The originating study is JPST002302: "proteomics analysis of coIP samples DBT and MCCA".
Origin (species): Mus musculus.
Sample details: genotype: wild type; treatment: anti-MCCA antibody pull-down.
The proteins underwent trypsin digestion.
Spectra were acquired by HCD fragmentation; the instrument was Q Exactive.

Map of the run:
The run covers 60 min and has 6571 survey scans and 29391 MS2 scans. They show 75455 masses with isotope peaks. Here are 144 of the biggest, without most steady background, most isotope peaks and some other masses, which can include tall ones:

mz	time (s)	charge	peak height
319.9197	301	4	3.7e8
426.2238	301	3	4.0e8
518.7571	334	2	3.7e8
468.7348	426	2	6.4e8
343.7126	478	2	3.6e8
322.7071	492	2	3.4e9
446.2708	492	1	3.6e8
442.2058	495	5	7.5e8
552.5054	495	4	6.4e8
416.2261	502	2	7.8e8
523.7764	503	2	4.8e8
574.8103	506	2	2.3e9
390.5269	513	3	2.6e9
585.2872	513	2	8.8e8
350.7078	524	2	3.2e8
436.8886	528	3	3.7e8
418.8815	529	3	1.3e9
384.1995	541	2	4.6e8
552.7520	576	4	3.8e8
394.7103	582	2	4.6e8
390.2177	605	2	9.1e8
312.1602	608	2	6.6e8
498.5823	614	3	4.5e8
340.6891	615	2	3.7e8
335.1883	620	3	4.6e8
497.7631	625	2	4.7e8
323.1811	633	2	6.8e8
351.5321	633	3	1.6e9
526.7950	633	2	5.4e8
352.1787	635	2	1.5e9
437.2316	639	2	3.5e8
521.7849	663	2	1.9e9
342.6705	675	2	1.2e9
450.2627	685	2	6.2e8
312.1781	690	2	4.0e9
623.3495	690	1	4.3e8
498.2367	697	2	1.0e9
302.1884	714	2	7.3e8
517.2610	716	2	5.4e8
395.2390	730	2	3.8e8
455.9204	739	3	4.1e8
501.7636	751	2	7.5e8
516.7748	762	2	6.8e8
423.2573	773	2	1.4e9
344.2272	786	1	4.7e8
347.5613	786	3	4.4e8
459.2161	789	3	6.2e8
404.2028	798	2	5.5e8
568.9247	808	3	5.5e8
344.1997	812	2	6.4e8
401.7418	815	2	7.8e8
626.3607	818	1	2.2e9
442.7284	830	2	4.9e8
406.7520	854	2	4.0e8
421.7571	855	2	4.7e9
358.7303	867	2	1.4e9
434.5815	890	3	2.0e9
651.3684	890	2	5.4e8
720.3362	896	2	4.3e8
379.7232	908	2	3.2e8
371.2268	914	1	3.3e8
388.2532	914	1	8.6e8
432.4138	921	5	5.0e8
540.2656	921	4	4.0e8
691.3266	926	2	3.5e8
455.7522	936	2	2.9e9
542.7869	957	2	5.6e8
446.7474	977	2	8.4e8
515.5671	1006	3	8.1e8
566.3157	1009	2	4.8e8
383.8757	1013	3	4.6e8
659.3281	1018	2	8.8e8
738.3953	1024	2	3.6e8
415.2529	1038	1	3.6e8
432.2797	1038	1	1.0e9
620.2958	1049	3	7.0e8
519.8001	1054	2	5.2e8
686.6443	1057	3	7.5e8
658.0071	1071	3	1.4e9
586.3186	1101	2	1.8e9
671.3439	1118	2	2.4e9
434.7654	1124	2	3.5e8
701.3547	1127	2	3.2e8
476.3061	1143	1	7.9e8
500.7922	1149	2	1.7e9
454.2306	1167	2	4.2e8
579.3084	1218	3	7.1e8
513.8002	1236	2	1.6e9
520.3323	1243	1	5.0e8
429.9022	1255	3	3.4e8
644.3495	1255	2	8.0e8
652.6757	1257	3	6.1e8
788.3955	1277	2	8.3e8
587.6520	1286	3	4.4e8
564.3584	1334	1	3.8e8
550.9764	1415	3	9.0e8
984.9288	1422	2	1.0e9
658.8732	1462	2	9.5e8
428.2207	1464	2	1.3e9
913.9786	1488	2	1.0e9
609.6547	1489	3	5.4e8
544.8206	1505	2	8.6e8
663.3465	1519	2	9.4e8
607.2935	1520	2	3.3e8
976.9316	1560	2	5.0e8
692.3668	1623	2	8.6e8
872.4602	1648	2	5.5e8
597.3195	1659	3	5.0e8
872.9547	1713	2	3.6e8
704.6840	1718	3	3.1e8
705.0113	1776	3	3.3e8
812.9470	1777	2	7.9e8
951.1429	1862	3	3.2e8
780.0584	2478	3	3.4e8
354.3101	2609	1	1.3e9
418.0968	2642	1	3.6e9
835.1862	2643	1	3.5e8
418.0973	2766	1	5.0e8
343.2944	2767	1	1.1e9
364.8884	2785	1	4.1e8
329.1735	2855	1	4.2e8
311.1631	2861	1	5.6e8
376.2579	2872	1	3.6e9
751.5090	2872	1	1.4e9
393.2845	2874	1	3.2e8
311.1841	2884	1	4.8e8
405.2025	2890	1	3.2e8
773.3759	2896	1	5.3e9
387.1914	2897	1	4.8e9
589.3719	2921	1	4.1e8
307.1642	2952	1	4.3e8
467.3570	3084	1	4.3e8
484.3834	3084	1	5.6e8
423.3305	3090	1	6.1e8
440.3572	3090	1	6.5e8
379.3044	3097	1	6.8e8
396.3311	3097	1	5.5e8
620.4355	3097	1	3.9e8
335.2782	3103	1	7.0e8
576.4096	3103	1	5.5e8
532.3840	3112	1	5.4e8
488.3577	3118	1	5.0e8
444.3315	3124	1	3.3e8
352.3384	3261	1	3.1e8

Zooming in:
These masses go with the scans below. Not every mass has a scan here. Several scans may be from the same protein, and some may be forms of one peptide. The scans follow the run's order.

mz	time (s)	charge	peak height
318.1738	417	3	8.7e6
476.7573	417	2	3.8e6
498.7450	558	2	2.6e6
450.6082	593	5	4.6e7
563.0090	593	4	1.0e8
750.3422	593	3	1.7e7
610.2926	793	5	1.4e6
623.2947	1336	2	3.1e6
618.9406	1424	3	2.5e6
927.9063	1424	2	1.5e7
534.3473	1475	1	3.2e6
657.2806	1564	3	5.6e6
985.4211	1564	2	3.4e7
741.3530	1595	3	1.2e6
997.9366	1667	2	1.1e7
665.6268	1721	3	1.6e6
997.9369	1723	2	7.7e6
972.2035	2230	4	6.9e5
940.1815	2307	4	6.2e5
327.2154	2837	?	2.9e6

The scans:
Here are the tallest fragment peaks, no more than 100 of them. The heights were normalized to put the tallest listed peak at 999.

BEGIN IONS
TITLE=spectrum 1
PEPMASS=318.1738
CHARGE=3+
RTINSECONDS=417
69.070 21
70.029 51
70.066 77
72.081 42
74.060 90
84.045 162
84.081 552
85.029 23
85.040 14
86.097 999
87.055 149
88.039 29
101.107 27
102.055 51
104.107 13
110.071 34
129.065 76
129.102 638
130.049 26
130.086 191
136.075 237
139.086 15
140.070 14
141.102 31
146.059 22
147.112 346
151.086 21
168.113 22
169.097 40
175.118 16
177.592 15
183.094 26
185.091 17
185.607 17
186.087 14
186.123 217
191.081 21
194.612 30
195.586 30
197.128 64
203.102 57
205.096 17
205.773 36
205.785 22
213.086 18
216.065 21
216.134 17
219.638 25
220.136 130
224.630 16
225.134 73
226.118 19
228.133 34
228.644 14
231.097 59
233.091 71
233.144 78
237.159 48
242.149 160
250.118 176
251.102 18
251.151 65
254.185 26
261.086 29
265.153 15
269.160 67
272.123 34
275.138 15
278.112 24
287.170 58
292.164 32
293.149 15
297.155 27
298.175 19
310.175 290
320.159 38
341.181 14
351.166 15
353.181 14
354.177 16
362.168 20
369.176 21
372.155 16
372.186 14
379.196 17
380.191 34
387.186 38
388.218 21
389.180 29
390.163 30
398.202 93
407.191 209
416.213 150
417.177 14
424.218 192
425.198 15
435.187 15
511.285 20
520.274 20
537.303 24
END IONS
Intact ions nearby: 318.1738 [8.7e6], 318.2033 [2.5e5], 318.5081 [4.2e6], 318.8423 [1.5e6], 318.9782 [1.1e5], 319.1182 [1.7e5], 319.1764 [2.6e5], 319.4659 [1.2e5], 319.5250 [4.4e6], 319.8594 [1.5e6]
Peak assignments: 147.112 = y1; 74.060 = y1++; 310.175 = y2; 424.218 = y3; 537.303 = y4; 186.123 = b2; 287.170 = b3; 416.213 = b4; 265.153 = b5++; 129.102 = y1-H2O; 130.086 = y1-NH3; 292.164 = y2-H2O; 293.149 = y2-NH3; 407.191 = y3-NH3; 520.274 = y4-NH3; 168.113 = b2-H2O; 169.097 = b2-NH3; 398.202 = b4-H2O; 511.285 = b5-H2O; 388.218 = a4; 203.102 = TE-CO internal; 213.086 = TE-H2O internal; 228.133 = LN internal; 231.097 = TE internal; 250.118 = NY-CO internal; 278.112 = NY internal; 84.045 = Imm-E-H2O; 84.081 = Imm-K-NH3; 86.097 = Imm-L/I; 87.055 = Imm-N; 101.107 = Imm-K; 102.055 = Imm-E; 136.075 = Imm-Y
Putative IDs:
  GKTELNYK - very high, 99%

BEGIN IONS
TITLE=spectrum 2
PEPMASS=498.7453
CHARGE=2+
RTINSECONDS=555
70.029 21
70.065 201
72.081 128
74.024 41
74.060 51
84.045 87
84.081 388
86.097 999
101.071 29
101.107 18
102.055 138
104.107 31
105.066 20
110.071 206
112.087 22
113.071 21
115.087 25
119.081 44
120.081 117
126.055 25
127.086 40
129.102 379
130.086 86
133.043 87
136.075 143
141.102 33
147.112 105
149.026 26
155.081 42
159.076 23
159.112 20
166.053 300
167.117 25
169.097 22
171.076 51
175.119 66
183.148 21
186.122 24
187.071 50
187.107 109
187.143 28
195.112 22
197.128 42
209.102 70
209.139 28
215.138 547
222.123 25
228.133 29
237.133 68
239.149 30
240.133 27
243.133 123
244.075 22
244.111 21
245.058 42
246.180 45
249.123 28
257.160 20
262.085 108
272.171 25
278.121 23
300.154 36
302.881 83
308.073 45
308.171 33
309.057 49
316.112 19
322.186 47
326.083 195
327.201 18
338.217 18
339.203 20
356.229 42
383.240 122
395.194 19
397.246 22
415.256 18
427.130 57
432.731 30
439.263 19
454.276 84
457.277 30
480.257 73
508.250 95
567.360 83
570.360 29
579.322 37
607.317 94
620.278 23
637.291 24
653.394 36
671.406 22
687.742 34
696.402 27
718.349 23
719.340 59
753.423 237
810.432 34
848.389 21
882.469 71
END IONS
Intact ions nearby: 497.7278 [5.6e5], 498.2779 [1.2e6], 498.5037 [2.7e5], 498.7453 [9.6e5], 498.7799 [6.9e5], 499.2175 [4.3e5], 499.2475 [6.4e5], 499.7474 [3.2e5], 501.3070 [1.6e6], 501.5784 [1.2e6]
Peak assignments: 166.053 = y1; 326.083 = y2; 427.130 = y3; 257.160 = b2; 356.229 = b3; 457.277 = b4; 570.360 = b5; 671.406 = b6; 102.055 = y1-CH4SO; 262.085 = y2-CH4SO; 308.073 = y2-H2O; 239.149 = b2-H2O; 240.133 = b2-NH3; 338.217 = b3-H2O; 339.203 = b3-NH3; 439.263 = b4-H2O; 653.394 = b6-H2O; 327.201 = b6-H2O++; 101.107 = a1; 415.256 = VTLT internal; 72.081 = Imm-V; 74.060 = Imm-T; 84.045 = Imm-Q-NH3; 84.081 = Imm-K-NH3; 86.097 = Imm-L/I; 101.071 = Imm-Q; 133.043 = Imm-C(cam)
Putative IDs:
  KQVTLTC(+57.02)M(+15.99) - high, 90%

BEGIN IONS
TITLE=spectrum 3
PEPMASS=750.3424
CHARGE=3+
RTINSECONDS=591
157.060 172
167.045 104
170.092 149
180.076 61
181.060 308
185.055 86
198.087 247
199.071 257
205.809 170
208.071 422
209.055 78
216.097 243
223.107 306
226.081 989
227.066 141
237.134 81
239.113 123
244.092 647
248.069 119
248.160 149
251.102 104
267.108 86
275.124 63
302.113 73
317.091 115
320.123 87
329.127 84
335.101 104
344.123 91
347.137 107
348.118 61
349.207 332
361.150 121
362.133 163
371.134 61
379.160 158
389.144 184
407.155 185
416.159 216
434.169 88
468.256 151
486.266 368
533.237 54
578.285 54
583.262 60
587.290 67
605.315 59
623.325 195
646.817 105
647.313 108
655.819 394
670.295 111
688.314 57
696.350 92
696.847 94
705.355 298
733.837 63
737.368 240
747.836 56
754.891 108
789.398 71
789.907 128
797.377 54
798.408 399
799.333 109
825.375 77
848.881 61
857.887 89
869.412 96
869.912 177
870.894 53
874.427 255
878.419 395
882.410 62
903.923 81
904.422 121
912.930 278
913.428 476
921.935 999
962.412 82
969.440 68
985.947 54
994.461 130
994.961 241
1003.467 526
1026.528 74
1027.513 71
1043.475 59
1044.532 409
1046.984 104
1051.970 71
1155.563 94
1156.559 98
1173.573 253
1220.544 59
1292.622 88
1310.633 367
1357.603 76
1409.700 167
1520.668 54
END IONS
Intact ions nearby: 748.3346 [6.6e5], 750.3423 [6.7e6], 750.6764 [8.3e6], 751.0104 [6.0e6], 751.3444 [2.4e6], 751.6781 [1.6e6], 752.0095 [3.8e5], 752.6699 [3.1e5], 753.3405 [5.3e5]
Peak assignments: 248.160 = y2; 349.207 = y3; 486.266 = y4; 623.325 = y5; 737.368 = y6; 874.427 = y7; 1044.532 = y9; 1173.573 = y10; 587.290 = y10++; 1310.633 = y11; 655.819 = y11++; 1409.700 = y12; 705.355 = y12++; 754.891 = y13++; 798.408 = y14++; 878.419 = y15++; 921.935 = y16++; 1003.467 = y17++; 1046.984 = y18++; 157.060 = b1; 244.092 = b2; 407.155 = b3; 468.256 = y4-H2O; 605.315 = y5-H2O; 1026.528 = y9-H2O; 1027.513 = y9-NH3; 1155.563 = y10-H2O; 578.285 = y10-H2O++; 1292.622 = y11-H2O; 646.817 = y11-H2O++; 647.313 = y11-NH3++; 696.350 = y12-H2O++; 696.847 = y12-NH3++; 789.398 = y14-H2O++; 869.412 = y15-H2O++; 869.912 = y15-NH3++; 912.930 = y16-H2O++; 913.428 = y16-NH3++; 994.461 = y17-H2O++; 994.961 = y17-NH3++; 226.081 = b2-H2O; 227.066 = b2-NH3; 389.144 = b3-H2O; 216.097 = a2; 379.160 = a3; 223.107 = SY-CO internal; 237.134 = VH internal; 239.113 = HT internal; 248.069 = SC(+57.02) internal; 251.102 = SY internal; 267.108 = HE internal; 275.124 = HH internal; 317.091 = SC(+57.02)S-H2O internal; 329.127 = C(+57.02)SV-H2O internal; 335.101 = SC(+57.02)S internal; 347.137 = C(+57.02)SV internal; 434.169 = SC(+57.02)SV internal; 1156.559 = y10-H2O isotope
Putative IDs:
  (+42.01)-NSYSC(+57.02)SVVHEGLHNHHTTK - high, 90%

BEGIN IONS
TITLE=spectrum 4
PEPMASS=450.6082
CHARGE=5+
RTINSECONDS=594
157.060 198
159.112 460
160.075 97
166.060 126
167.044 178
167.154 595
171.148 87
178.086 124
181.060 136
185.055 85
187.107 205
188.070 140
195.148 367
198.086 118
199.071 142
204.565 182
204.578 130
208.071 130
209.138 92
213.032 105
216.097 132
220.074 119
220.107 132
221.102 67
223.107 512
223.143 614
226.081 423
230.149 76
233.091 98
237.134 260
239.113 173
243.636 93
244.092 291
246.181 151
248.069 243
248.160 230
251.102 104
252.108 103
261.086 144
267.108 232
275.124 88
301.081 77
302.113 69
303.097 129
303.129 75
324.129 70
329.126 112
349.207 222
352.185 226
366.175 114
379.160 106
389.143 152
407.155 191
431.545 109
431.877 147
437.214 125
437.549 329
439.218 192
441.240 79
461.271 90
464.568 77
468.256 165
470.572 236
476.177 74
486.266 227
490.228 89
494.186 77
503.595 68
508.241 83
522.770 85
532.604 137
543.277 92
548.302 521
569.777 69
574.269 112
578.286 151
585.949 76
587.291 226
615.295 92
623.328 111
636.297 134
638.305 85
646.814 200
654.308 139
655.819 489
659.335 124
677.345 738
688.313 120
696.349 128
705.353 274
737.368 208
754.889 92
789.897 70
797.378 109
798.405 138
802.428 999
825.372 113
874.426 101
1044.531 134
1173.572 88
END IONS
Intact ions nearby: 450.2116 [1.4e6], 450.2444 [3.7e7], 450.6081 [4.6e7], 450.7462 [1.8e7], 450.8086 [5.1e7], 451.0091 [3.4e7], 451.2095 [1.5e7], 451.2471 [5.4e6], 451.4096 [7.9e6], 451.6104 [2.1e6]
Same neutral mass as scan 3, in a different charge state and at about the same time. Shared peaks include that scan's y7, y9, y10, y10++, y11++, y12++, y13++ and y14++.
Peak assignments: 248.160 = y2; 349.207 = y3; 486.266 = y4; 243.636 = y4++; 623.328 = y5; 737.368 = y6; 874.426 = y7; 1044.531 = y9; 522.770 = y9++; 1173.572 = y10; 587.291 = y10++; 655.819 = y11++; 437.549 = y11+++; 705.353 = y12++; 470.572 = y12+++; 754.889 = y13++; 503.595 = y13+++; 798.405 = y14++; 532.604 = y14+++; 585.949 = y15+++; 157.060 = b1; 244.092 = b2; 407.155 = b3; 494.186 = b4; 230.149 = y2-H2O; 468.256 = y4-H2O; 578.286 = y10-H2O++; 646.814 = y11-H2O++; 696.349 = y12-H2O++; 789.897 = y14-NH3++; 226.081 = b2-H2O; 389.143 = b3-H2O; 476.177 = b4-H2O; 216.097 = a2; 379.160 = a3; 324.129 = HEG internal; 366.175 = VHE internal; 437.214 = HEGL internal
Putative IDs:
  (+42.01)-NSYSC(+57.02)SVVHEGLHNHHTTK - high, 90%

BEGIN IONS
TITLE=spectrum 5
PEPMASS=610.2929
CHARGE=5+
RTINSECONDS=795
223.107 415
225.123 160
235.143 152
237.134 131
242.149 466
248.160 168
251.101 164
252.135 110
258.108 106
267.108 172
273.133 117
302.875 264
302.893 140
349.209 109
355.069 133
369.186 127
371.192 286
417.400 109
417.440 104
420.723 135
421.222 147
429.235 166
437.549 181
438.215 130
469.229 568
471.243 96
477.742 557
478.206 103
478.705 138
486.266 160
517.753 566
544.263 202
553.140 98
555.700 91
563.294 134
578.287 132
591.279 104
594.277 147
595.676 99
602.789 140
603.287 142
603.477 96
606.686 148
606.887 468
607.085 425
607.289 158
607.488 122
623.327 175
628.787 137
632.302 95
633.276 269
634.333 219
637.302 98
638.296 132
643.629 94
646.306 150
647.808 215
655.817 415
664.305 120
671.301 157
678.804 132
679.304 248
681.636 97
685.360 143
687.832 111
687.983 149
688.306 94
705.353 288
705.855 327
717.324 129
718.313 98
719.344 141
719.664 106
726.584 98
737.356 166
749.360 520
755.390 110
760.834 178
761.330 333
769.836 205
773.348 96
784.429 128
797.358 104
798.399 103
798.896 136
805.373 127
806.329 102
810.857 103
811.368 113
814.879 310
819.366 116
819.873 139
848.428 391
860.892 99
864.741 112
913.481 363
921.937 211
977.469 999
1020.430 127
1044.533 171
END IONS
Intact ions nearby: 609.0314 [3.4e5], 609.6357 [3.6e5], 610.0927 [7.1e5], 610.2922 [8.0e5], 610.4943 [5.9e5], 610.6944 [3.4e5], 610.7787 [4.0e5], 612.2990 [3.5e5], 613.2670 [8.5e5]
Peak assignments: no assignments
Putative IDs: no reliable match

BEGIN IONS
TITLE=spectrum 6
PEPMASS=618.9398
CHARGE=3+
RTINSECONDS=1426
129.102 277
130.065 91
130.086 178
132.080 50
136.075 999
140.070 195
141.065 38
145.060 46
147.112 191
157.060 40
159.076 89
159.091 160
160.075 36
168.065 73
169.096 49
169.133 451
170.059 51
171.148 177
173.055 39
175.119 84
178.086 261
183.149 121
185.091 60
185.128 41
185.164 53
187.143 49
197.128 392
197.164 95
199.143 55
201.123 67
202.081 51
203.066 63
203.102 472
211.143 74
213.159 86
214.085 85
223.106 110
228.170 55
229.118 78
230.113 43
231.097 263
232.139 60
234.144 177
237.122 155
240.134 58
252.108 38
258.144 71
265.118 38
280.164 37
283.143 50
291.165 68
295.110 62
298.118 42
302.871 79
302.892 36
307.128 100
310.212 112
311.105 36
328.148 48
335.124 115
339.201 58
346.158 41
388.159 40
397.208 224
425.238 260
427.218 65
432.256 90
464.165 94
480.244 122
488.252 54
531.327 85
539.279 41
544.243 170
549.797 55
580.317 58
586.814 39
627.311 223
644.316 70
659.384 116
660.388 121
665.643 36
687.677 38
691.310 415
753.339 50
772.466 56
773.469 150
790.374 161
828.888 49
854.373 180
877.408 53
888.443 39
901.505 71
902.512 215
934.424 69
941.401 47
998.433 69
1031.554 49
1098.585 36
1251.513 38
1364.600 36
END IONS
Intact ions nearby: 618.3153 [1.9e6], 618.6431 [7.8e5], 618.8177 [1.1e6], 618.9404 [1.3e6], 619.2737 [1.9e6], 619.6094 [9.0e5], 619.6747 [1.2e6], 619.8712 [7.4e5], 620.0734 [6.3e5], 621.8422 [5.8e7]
Peak assignments: 147.112 = y1; 234.144 = y2; 397.208 = y3; 544.243 = y4; 691.310 = y5; 346.158 = y5++; 854.373 = y6; 941.401 = y7; 998.433 = y8; 231.097 = b2; 328.148 = b3; 427.218 = b4; 129.102 = y1-H2O; 130.086 = y1-NH3; 480.244 = y4-CH4SO; 627.311 = y5-CH4SO; 790.374 = y6-CH4SO; 877.408 = y7-CH4SO; 934.424 = y8-CH4SO; 1251.513 = y11-CH4SO; 1364.600 = y12-CH4SO; 203.102 = a2; 310.212 = PVL internal; 425.238 = PVLD internal; 136.075 = Imm-Y
Putative IDs:
  TEPVLDSDGSYFM(+15.99)YSK - very high, 99%

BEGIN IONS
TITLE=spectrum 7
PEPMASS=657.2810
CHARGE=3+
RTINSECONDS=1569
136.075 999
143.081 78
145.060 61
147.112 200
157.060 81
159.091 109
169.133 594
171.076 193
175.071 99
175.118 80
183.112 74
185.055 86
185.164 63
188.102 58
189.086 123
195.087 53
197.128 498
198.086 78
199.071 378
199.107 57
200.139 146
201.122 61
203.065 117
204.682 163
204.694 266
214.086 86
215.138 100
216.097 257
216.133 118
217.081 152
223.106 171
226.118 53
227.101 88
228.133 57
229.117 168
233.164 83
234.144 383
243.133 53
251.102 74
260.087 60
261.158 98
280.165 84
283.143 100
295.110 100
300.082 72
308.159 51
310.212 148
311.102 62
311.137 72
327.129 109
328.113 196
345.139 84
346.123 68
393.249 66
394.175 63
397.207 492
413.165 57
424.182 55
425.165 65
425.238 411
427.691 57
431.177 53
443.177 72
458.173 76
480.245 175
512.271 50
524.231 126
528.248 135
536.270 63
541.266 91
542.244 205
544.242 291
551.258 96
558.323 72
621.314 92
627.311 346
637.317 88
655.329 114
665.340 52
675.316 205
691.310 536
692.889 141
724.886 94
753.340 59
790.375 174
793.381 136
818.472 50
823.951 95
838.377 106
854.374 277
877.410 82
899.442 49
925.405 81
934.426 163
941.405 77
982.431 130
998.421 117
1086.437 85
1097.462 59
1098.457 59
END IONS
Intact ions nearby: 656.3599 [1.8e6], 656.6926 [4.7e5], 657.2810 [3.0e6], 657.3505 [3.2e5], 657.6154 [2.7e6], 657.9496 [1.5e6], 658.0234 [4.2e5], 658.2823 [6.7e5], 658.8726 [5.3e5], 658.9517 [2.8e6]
Compared with scan 6, the neutral mass is about 115.02 Da heavier. The peaks in common include that scan's y1, y2, y3, y4, y5, y6, y7 and y8. Shifted by that mass: scan 6's b2 to 346.123 (b3 here), b3 to 443.177 (b4 here), b4 to 542.244 (b5 here).
Peak assignments: 147.112 = y1; 234.144 = y2; 397.207 = y3; 199.107 = y3++; 544.242 = y4; 691.310 = y5; 854.374 = y6; 427.691 = y6++; 941.405 = y7; 998.421 = y8; 217.081 = b2; 346.123 = b3; 443.177 = b4; 542.244 = b5; 655.329 = b6; 216.133 = y2-H2O; 480.245 = y4-CH4SO; 627.311 = y5-CH4SO; 790.375 = y6-CH4SO; 877.410 = y7-CH4SO; 934.426 = y8-CH4SO; 199.071 = b2-H2O; 328.113 = b3-H2O; 425.165 = b4-H2O; 524.231 = b5-H2O; 637.317 = b6-H2O; 1098.457 = b11-H2O; 189.086 = a2; 260.087 = SDG internal; 310.212 = PVL internal; 425.238 = PVLD internal; 431.177 = LDSD internal; 458.173 = YFM(+15.99) internal; 512.271 = PVLDS internal; 136.075 = Imm-Y
Putative IDs:
  N(+0.98)TEPVLDSDGSYFM(+15.99)YSK - very high, 98%

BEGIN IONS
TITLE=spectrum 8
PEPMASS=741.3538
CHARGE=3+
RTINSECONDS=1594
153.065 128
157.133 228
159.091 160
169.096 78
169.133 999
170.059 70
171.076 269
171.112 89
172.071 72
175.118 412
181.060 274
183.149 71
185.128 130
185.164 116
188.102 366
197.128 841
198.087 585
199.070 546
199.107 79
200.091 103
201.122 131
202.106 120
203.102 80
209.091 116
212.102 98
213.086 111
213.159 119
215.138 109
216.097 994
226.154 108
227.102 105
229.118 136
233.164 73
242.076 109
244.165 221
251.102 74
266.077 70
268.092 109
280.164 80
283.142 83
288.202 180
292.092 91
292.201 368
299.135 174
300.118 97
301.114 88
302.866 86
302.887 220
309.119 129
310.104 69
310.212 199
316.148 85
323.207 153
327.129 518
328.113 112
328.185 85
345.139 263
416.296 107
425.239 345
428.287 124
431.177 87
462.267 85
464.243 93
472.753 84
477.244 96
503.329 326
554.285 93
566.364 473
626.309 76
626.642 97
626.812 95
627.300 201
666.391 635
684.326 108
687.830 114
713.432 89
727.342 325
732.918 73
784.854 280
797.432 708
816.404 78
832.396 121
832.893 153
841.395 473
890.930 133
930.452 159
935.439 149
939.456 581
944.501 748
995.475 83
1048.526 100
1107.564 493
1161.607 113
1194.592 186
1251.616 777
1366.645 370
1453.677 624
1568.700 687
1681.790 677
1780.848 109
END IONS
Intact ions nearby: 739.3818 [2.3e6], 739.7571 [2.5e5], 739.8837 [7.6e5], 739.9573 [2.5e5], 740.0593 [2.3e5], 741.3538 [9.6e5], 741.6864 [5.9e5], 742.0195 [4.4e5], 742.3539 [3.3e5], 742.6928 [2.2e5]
Peak assignments: 175.118 = y1; 288.202 = y2; 416.296 = y3; 503.329 = y4; 666.391 = y5; 797.432 = y6; 944.501 = y7; 472.753 = y7++; 1107.564 = y8; 554.285 = y8++; 1194.592 = y9; 1251.616 = y10; 626.309 = y10++; 1366.645 = y11; 1453.677 = y12; 727.342 = y12++; 1568.700 = y13; 784.854 = y13++; 1681.790 = y14; 841.395 = y14++; 1780.848 = y15; 890.930 = y15++; 939.456 = y16++; 626.642 = y16+++; 216.097 = b2; 345.139 = b3; 464.243 = y7-NH3++; 832.396 = y14-H2O++; 930.452 = y16-H2O++; 198.087 = b2-H2O; 199.070 = b2-NH3; 327.129 = b3-H2O; 328.113 = b3-NH3; 188.102 = a2; 169.133 = PV-CO internal; 185.164 = VL-CO internal; 197.128 = PV internal; 199.107 = EP-CO internal; 201.122 = LD-CO internal; 209.091 = EP-H2O internal; 213.159 = VL internal; 227.102 = EP internal; 229.118 = LD internal; 251.102 = SY internal; 310.212 = PVL internal; 316.148 = LDS internal; 328.185 = VLD internal; 425.239 = PVLD internal; 431.177 = LDSD internal; 627.300 = PVLDSD internal; 626.812 = y10++ isotope; 832.893 = y14-H2O++ isotope
Putative IDs:
  NTEPVLDSDGSYFMYSKLR - very high, 99%

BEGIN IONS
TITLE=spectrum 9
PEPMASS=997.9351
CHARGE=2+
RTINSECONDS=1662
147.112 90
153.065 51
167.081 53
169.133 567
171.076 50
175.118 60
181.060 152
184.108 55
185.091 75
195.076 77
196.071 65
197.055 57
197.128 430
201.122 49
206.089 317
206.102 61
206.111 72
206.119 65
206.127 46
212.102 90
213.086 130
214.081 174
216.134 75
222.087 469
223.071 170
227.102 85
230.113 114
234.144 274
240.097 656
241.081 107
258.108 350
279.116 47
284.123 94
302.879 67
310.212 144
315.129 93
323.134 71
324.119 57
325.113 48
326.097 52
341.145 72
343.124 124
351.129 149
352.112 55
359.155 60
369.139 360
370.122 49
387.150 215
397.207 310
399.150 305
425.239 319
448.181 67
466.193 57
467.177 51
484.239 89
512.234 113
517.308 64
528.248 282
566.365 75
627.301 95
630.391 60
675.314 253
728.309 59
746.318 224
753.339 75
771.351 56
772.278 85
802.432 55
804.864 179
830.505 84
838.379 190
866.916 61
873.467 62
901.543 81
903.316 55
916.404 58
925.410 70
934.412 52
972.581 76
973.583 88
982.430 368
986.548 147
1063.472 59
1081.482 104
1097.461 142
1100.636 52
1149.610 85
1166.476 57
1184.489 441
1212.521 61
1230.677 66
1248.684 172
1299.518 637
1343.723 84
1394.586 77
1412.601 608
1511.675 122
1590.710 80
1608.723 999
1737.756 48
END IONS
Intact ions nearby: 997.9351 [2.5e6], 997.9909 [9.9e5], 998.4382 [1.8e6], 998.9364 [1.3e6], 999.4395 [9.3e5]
Relative to scan 7, this peptide measures about 25.03 Da heavier. The peaks in common include that scan's y1, y2 and y3.
Peak assignments: 147.112 = y1; 234.144 = y2; 397.207 = y3; 528.248 = y4; 675.314 = y5; 838.379 = y6; 925.410 = y7; 982.430 = y8; 1097.461 = y9; 1184.489 = y10; 1299.518 = y11; 1412.601 = y12; 1511.675 = y13; 1608.723 = y14; 804.864 = y14++; 1737.756 = y15; 258.108 = b2; 387.150 = b3; 216.134 = y2-H2O; 1166.476 = y10-H2O; 1394.586 = y12-H2O; 1590.710 = y14-H2O; 240.097 = b2-H2O; 241.081 = b2-NH3; 369.139 = b3-H2O; 370.122 = b3-NH3; 466.193 = b4-H2O; 467.177 = b4-NH3; 230.113 = a2; 359.155 = a3; 169.133 = PV-CO internal; 197.128 = PV internal; 227.102 = EP internal; 279.116 = FM internal; 310.212 = PVL internal; 425.239 = PVLD internal; 627.301 = PVLDSD internal
Putative IDs:
  (+42.01)-NTEPVLDSDGSYFMYSK - moderate, 75%
  none of these - very low, 25%

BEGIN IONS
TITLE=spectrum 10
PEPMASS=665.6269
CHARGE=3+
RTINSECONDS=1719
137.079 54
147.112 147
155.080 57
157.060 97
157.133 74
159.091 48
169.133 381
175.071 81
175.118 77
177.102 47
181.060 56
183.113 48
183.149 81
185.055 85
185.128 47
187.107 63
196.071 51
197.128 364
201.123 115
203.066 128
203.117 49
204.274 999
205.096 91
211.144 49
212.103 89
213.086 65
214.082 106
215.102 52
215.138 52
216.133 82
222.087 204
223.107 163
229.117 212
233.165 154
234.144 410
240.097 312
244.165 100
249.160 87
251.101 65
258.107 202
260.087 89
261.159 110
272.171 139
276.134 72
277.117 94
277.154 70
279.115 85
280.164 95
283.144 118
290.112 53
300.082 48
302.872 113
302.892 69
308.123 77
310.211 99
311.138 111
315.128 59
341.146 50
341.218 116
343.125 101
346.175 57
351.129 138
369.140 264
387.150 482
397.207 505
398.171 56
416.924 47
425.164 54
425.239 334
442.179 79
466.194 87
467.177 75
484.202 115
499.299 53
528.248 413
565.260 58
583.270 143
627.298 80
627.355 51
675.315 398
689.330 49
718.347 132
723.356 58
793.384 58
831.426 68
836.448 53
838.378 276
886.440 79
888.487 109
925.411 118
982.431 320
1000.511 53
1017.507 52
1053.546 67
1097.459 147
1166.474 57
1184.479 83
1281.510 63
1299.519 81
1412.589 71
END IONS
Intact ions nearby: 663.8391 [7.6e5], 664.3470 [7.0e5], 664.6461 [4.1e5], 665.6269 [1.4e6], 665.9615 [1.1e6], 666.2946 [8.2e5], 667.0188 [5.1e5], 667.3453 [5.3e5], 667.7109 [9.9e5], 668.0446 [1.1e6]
Compared with scan 7, this peptide measures about 25.04 Da heavier. Recurring here: scan 7's y1, y2 and y3.
Peak assignments: 147.112 = y1; 234.144 = y2; 397.207 = y3; 528.248 = y4; 675.315 = y5; 838.378 = y6; 925.411 = y7; 982.431 = y8; 1097.459 = y9; 1184.479 = y10; 1299.519 = y11; 1412.589 = y12; 157.060 = b1; 258.107 = b2; 387.150 = b3; 484.202 = b4; 583.270 = b5; 216.133 = y2-H2O; 1166.474 = y10-H2O; 1281.510 = y11-H2O; 240.097 = b2-H2O; 369.140 = b3-H2O; 466.194 = b4-H2O; 467.177 = b4-NH3; 565.260 = b5-H2O; 260.087 = SDG internal; 290.112 = GSY-H2O internal; 308.123 = GSY internal; 310.211 = PVL internal; 398.171 = SYF internal; 425.239 = PVLD internal; 442.179 = YFM internal; 627.298 = PVLDSD internal
Putative IDs:
  (+42.01)-NTEPVLDSDGSYFMYSK - high, 90%

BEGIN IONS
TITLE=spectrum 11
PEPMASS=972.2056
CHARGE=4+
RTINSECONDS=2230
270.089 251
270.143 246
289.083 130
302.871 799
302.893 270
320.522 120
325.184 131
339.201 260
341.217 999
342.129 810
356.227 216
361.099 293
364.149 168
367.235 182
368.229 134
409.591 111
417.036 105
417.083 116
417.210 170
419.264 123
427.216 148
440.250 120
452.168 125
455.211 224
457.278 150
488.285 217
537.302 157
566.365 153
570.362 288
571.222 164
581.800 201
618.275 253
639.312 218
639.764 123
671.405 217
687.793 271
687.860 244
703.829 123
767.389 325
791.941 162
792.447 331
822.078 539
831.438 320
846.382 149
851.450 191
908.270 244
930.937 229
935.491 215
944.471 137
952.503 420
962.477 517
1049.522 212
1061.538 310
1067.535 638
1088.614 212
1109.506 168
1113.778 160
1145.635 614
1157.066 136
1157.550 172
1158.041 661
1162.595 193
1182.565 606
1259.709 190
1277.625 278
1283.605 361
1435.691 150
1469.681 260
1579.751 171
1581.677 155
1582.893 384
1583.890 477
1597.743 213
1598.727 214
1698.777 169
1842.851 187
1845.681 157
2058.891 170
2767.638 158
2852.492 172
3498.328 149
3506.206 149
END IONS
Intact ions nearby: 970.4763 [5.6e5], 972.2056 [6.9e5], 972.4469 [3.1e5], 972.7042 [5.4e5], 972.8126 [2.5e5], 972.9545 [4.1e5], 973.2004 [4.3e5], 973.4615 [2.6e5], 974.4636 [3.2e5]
Peak assignments: 537.302 = y4; 767.389 = y6; 952.503 = y8; 1067.535 = y9; 1597.743 = y13; 1157.550 = y19++; 356.227 = b3; 457.278 = b4; 570.362 = b5; 671.405 = b6; 831.438 = b7; 962.477 = b8; 1061.538 = b9; 1162.595 = b10; 581.800 = b10++; 1277.625 = b11; 639.312 = b11++; 935.491 = y8-NH3; 1049.522 = y9-H2O; 1579.751 = y13-H2O; 1842.851 = y15-NH3; 339.201 = b3-NH3; 440.250 = b4-NH3; 944.471 = b8-H2O; 342.129 = PED internal; 364.149 = TDF internal; 455.211 = PEDI internal; 618.275 = PEDIY internal; 1158.041 = y19++ isotope
Putative IDs:
  KQVTLTC(+57.02)MVTDFM(+15.99)PEDIYVEWTNN(+0.98)GKTELNYK as its M+1 isotope - high, 90%

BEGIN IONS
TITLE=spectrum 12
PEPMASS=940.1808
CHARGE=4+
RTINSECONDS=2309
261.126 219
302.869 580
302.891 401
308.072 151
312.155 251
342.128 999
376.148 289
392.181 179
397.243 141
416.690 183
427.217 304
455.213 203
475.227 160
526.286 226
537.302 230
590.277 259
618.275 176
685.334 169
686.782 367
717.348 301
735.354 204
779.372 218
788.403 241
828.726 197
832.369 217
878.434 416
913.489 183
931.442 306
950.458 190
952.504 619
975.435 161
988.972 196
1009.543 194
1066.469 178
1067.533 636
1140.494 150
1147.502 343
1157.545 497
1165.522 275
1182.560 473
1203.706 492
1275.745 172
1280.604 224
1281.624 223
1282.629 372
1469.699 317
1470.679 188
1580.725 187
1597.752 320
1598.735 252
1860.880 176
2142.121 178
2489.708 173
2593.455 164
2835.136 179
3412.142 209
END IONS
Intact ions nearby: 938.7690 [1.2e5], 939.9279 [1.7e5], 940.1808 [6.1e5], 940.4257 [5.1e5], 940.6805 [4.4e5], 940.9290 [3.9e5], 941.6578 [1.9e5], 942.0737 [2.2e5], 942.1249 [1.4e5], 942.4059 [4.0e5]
Peak assignments: 537.302 = y4; 952.504 = y8; 1067.533 = y9; 1282.629 = y11; 1597.752 = y13; 1157.545 = y19++; 1165.522 = b10; 1580.725 = y13-NH3; 312.155 = b3-NH3; 526.286 = b5-NH3; 685.334 = b6-H2O; 832.369 = b7-H2O; 931.442 = b8-H2O; 1147.502 = b10-H2O; 342.128 = PED internal; 392.181 = DIY internal; 455.213 = PEDI internal; 618.275 = PEDIY internal; 717.348 = PEDIYV internal
Putative IDs:
  QVTLTC(+57.02)M(+15.99)VTDFMPEDIYVEWTNN(+0.98)GKTELNYK as its M+1 isotope - low, 60%
  none of these - low, 40%

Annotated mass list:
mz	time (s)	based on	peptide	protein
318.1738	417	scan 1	GKTELNYK	Ighg2a (or a close relative)
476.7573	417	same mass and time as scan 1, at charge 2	GKTELNYK	Ighg2a (or a close relative)
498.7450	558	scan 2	KQVTLTC(+57.02)M(+15.99)	Ighg2a (or a close relative)
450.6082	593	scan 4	(+42.01)-NSYSC(+57.02)SVVHEGLHNHHTTK	Ighg2a (or a close relative)
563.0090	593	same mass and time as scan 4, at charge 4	(+42.01)-NSYSC(+57.02)SVVHEGLHNHHTTK	Ighg2a (or a close relative)
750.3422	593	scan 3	(+42.01)-NSYSC(+57.02)SVVHEGLHNHHTTK	Ighg2a (or a close relative)
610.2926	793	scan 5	unknown	-
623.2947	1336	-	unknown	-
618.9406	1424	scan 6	TEPVLDSDGSYFM(+15.99)YSK	Ighg2a (or a close relative)
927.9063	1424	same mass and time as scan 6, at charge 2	TEPVLDSDGSYFM(+15.99)YSK	Ighg2a (or a close relative)
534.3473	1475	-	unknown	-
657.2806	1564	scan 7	N(+0.98)TEPVLDSDGSYFM(+15.99)YSK	Ighg2a (or a close relative)
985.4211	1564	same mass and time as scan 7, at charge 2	N(+0.98)TEPVLDSDGSYFM(+15.99)YSK	Ighg2a (or a close relative)
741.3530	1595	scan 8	NTEPVLDSDGSYFMYSKLR	Ighg2a (or a close relative)
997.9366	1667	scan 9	(+42.01)-NTEPVLDSDGSYFMYSK (uncertain)	Ighg2a (or a close relative), if the peptide is right
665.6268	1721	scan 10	(+42.01)-NTEPVLDSDGSYFMYSK	Ighg2a (or a close relative)
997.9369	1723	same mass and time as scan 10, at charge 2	(+42.01)-NTEPVLDSDGSYFMYSK	Ighg2a (or a close relative)
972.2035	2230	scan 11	KQVTLTC(+57.02)MVTDFM(+15.99)PEDIYVEWTNN(+0.98)GKTELNYK as its M+1 isotope	Ighg2a (or a close relative)
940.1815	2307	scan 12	QVTLTC(+57.02)M(+15.99)VTDFMPEDIYVEWTNN(+0.98)GKTELNYK as its M+1 isotope (uncertain)	Ighg2a (or a close relative), if the peptide is right
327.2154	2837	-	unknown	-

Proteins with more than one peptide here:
- Scans 1, 2, 3, 4, 6, 7, 8, 10 and 11: 7 peptides of Immunoglobulin heavy constant gamma 2A (Ighg2a, P01865). These scans cover residues 243-293 and 303-321 of its 398 residues. Each could also come from a close relative. Scans 9 and 12 may belong here too.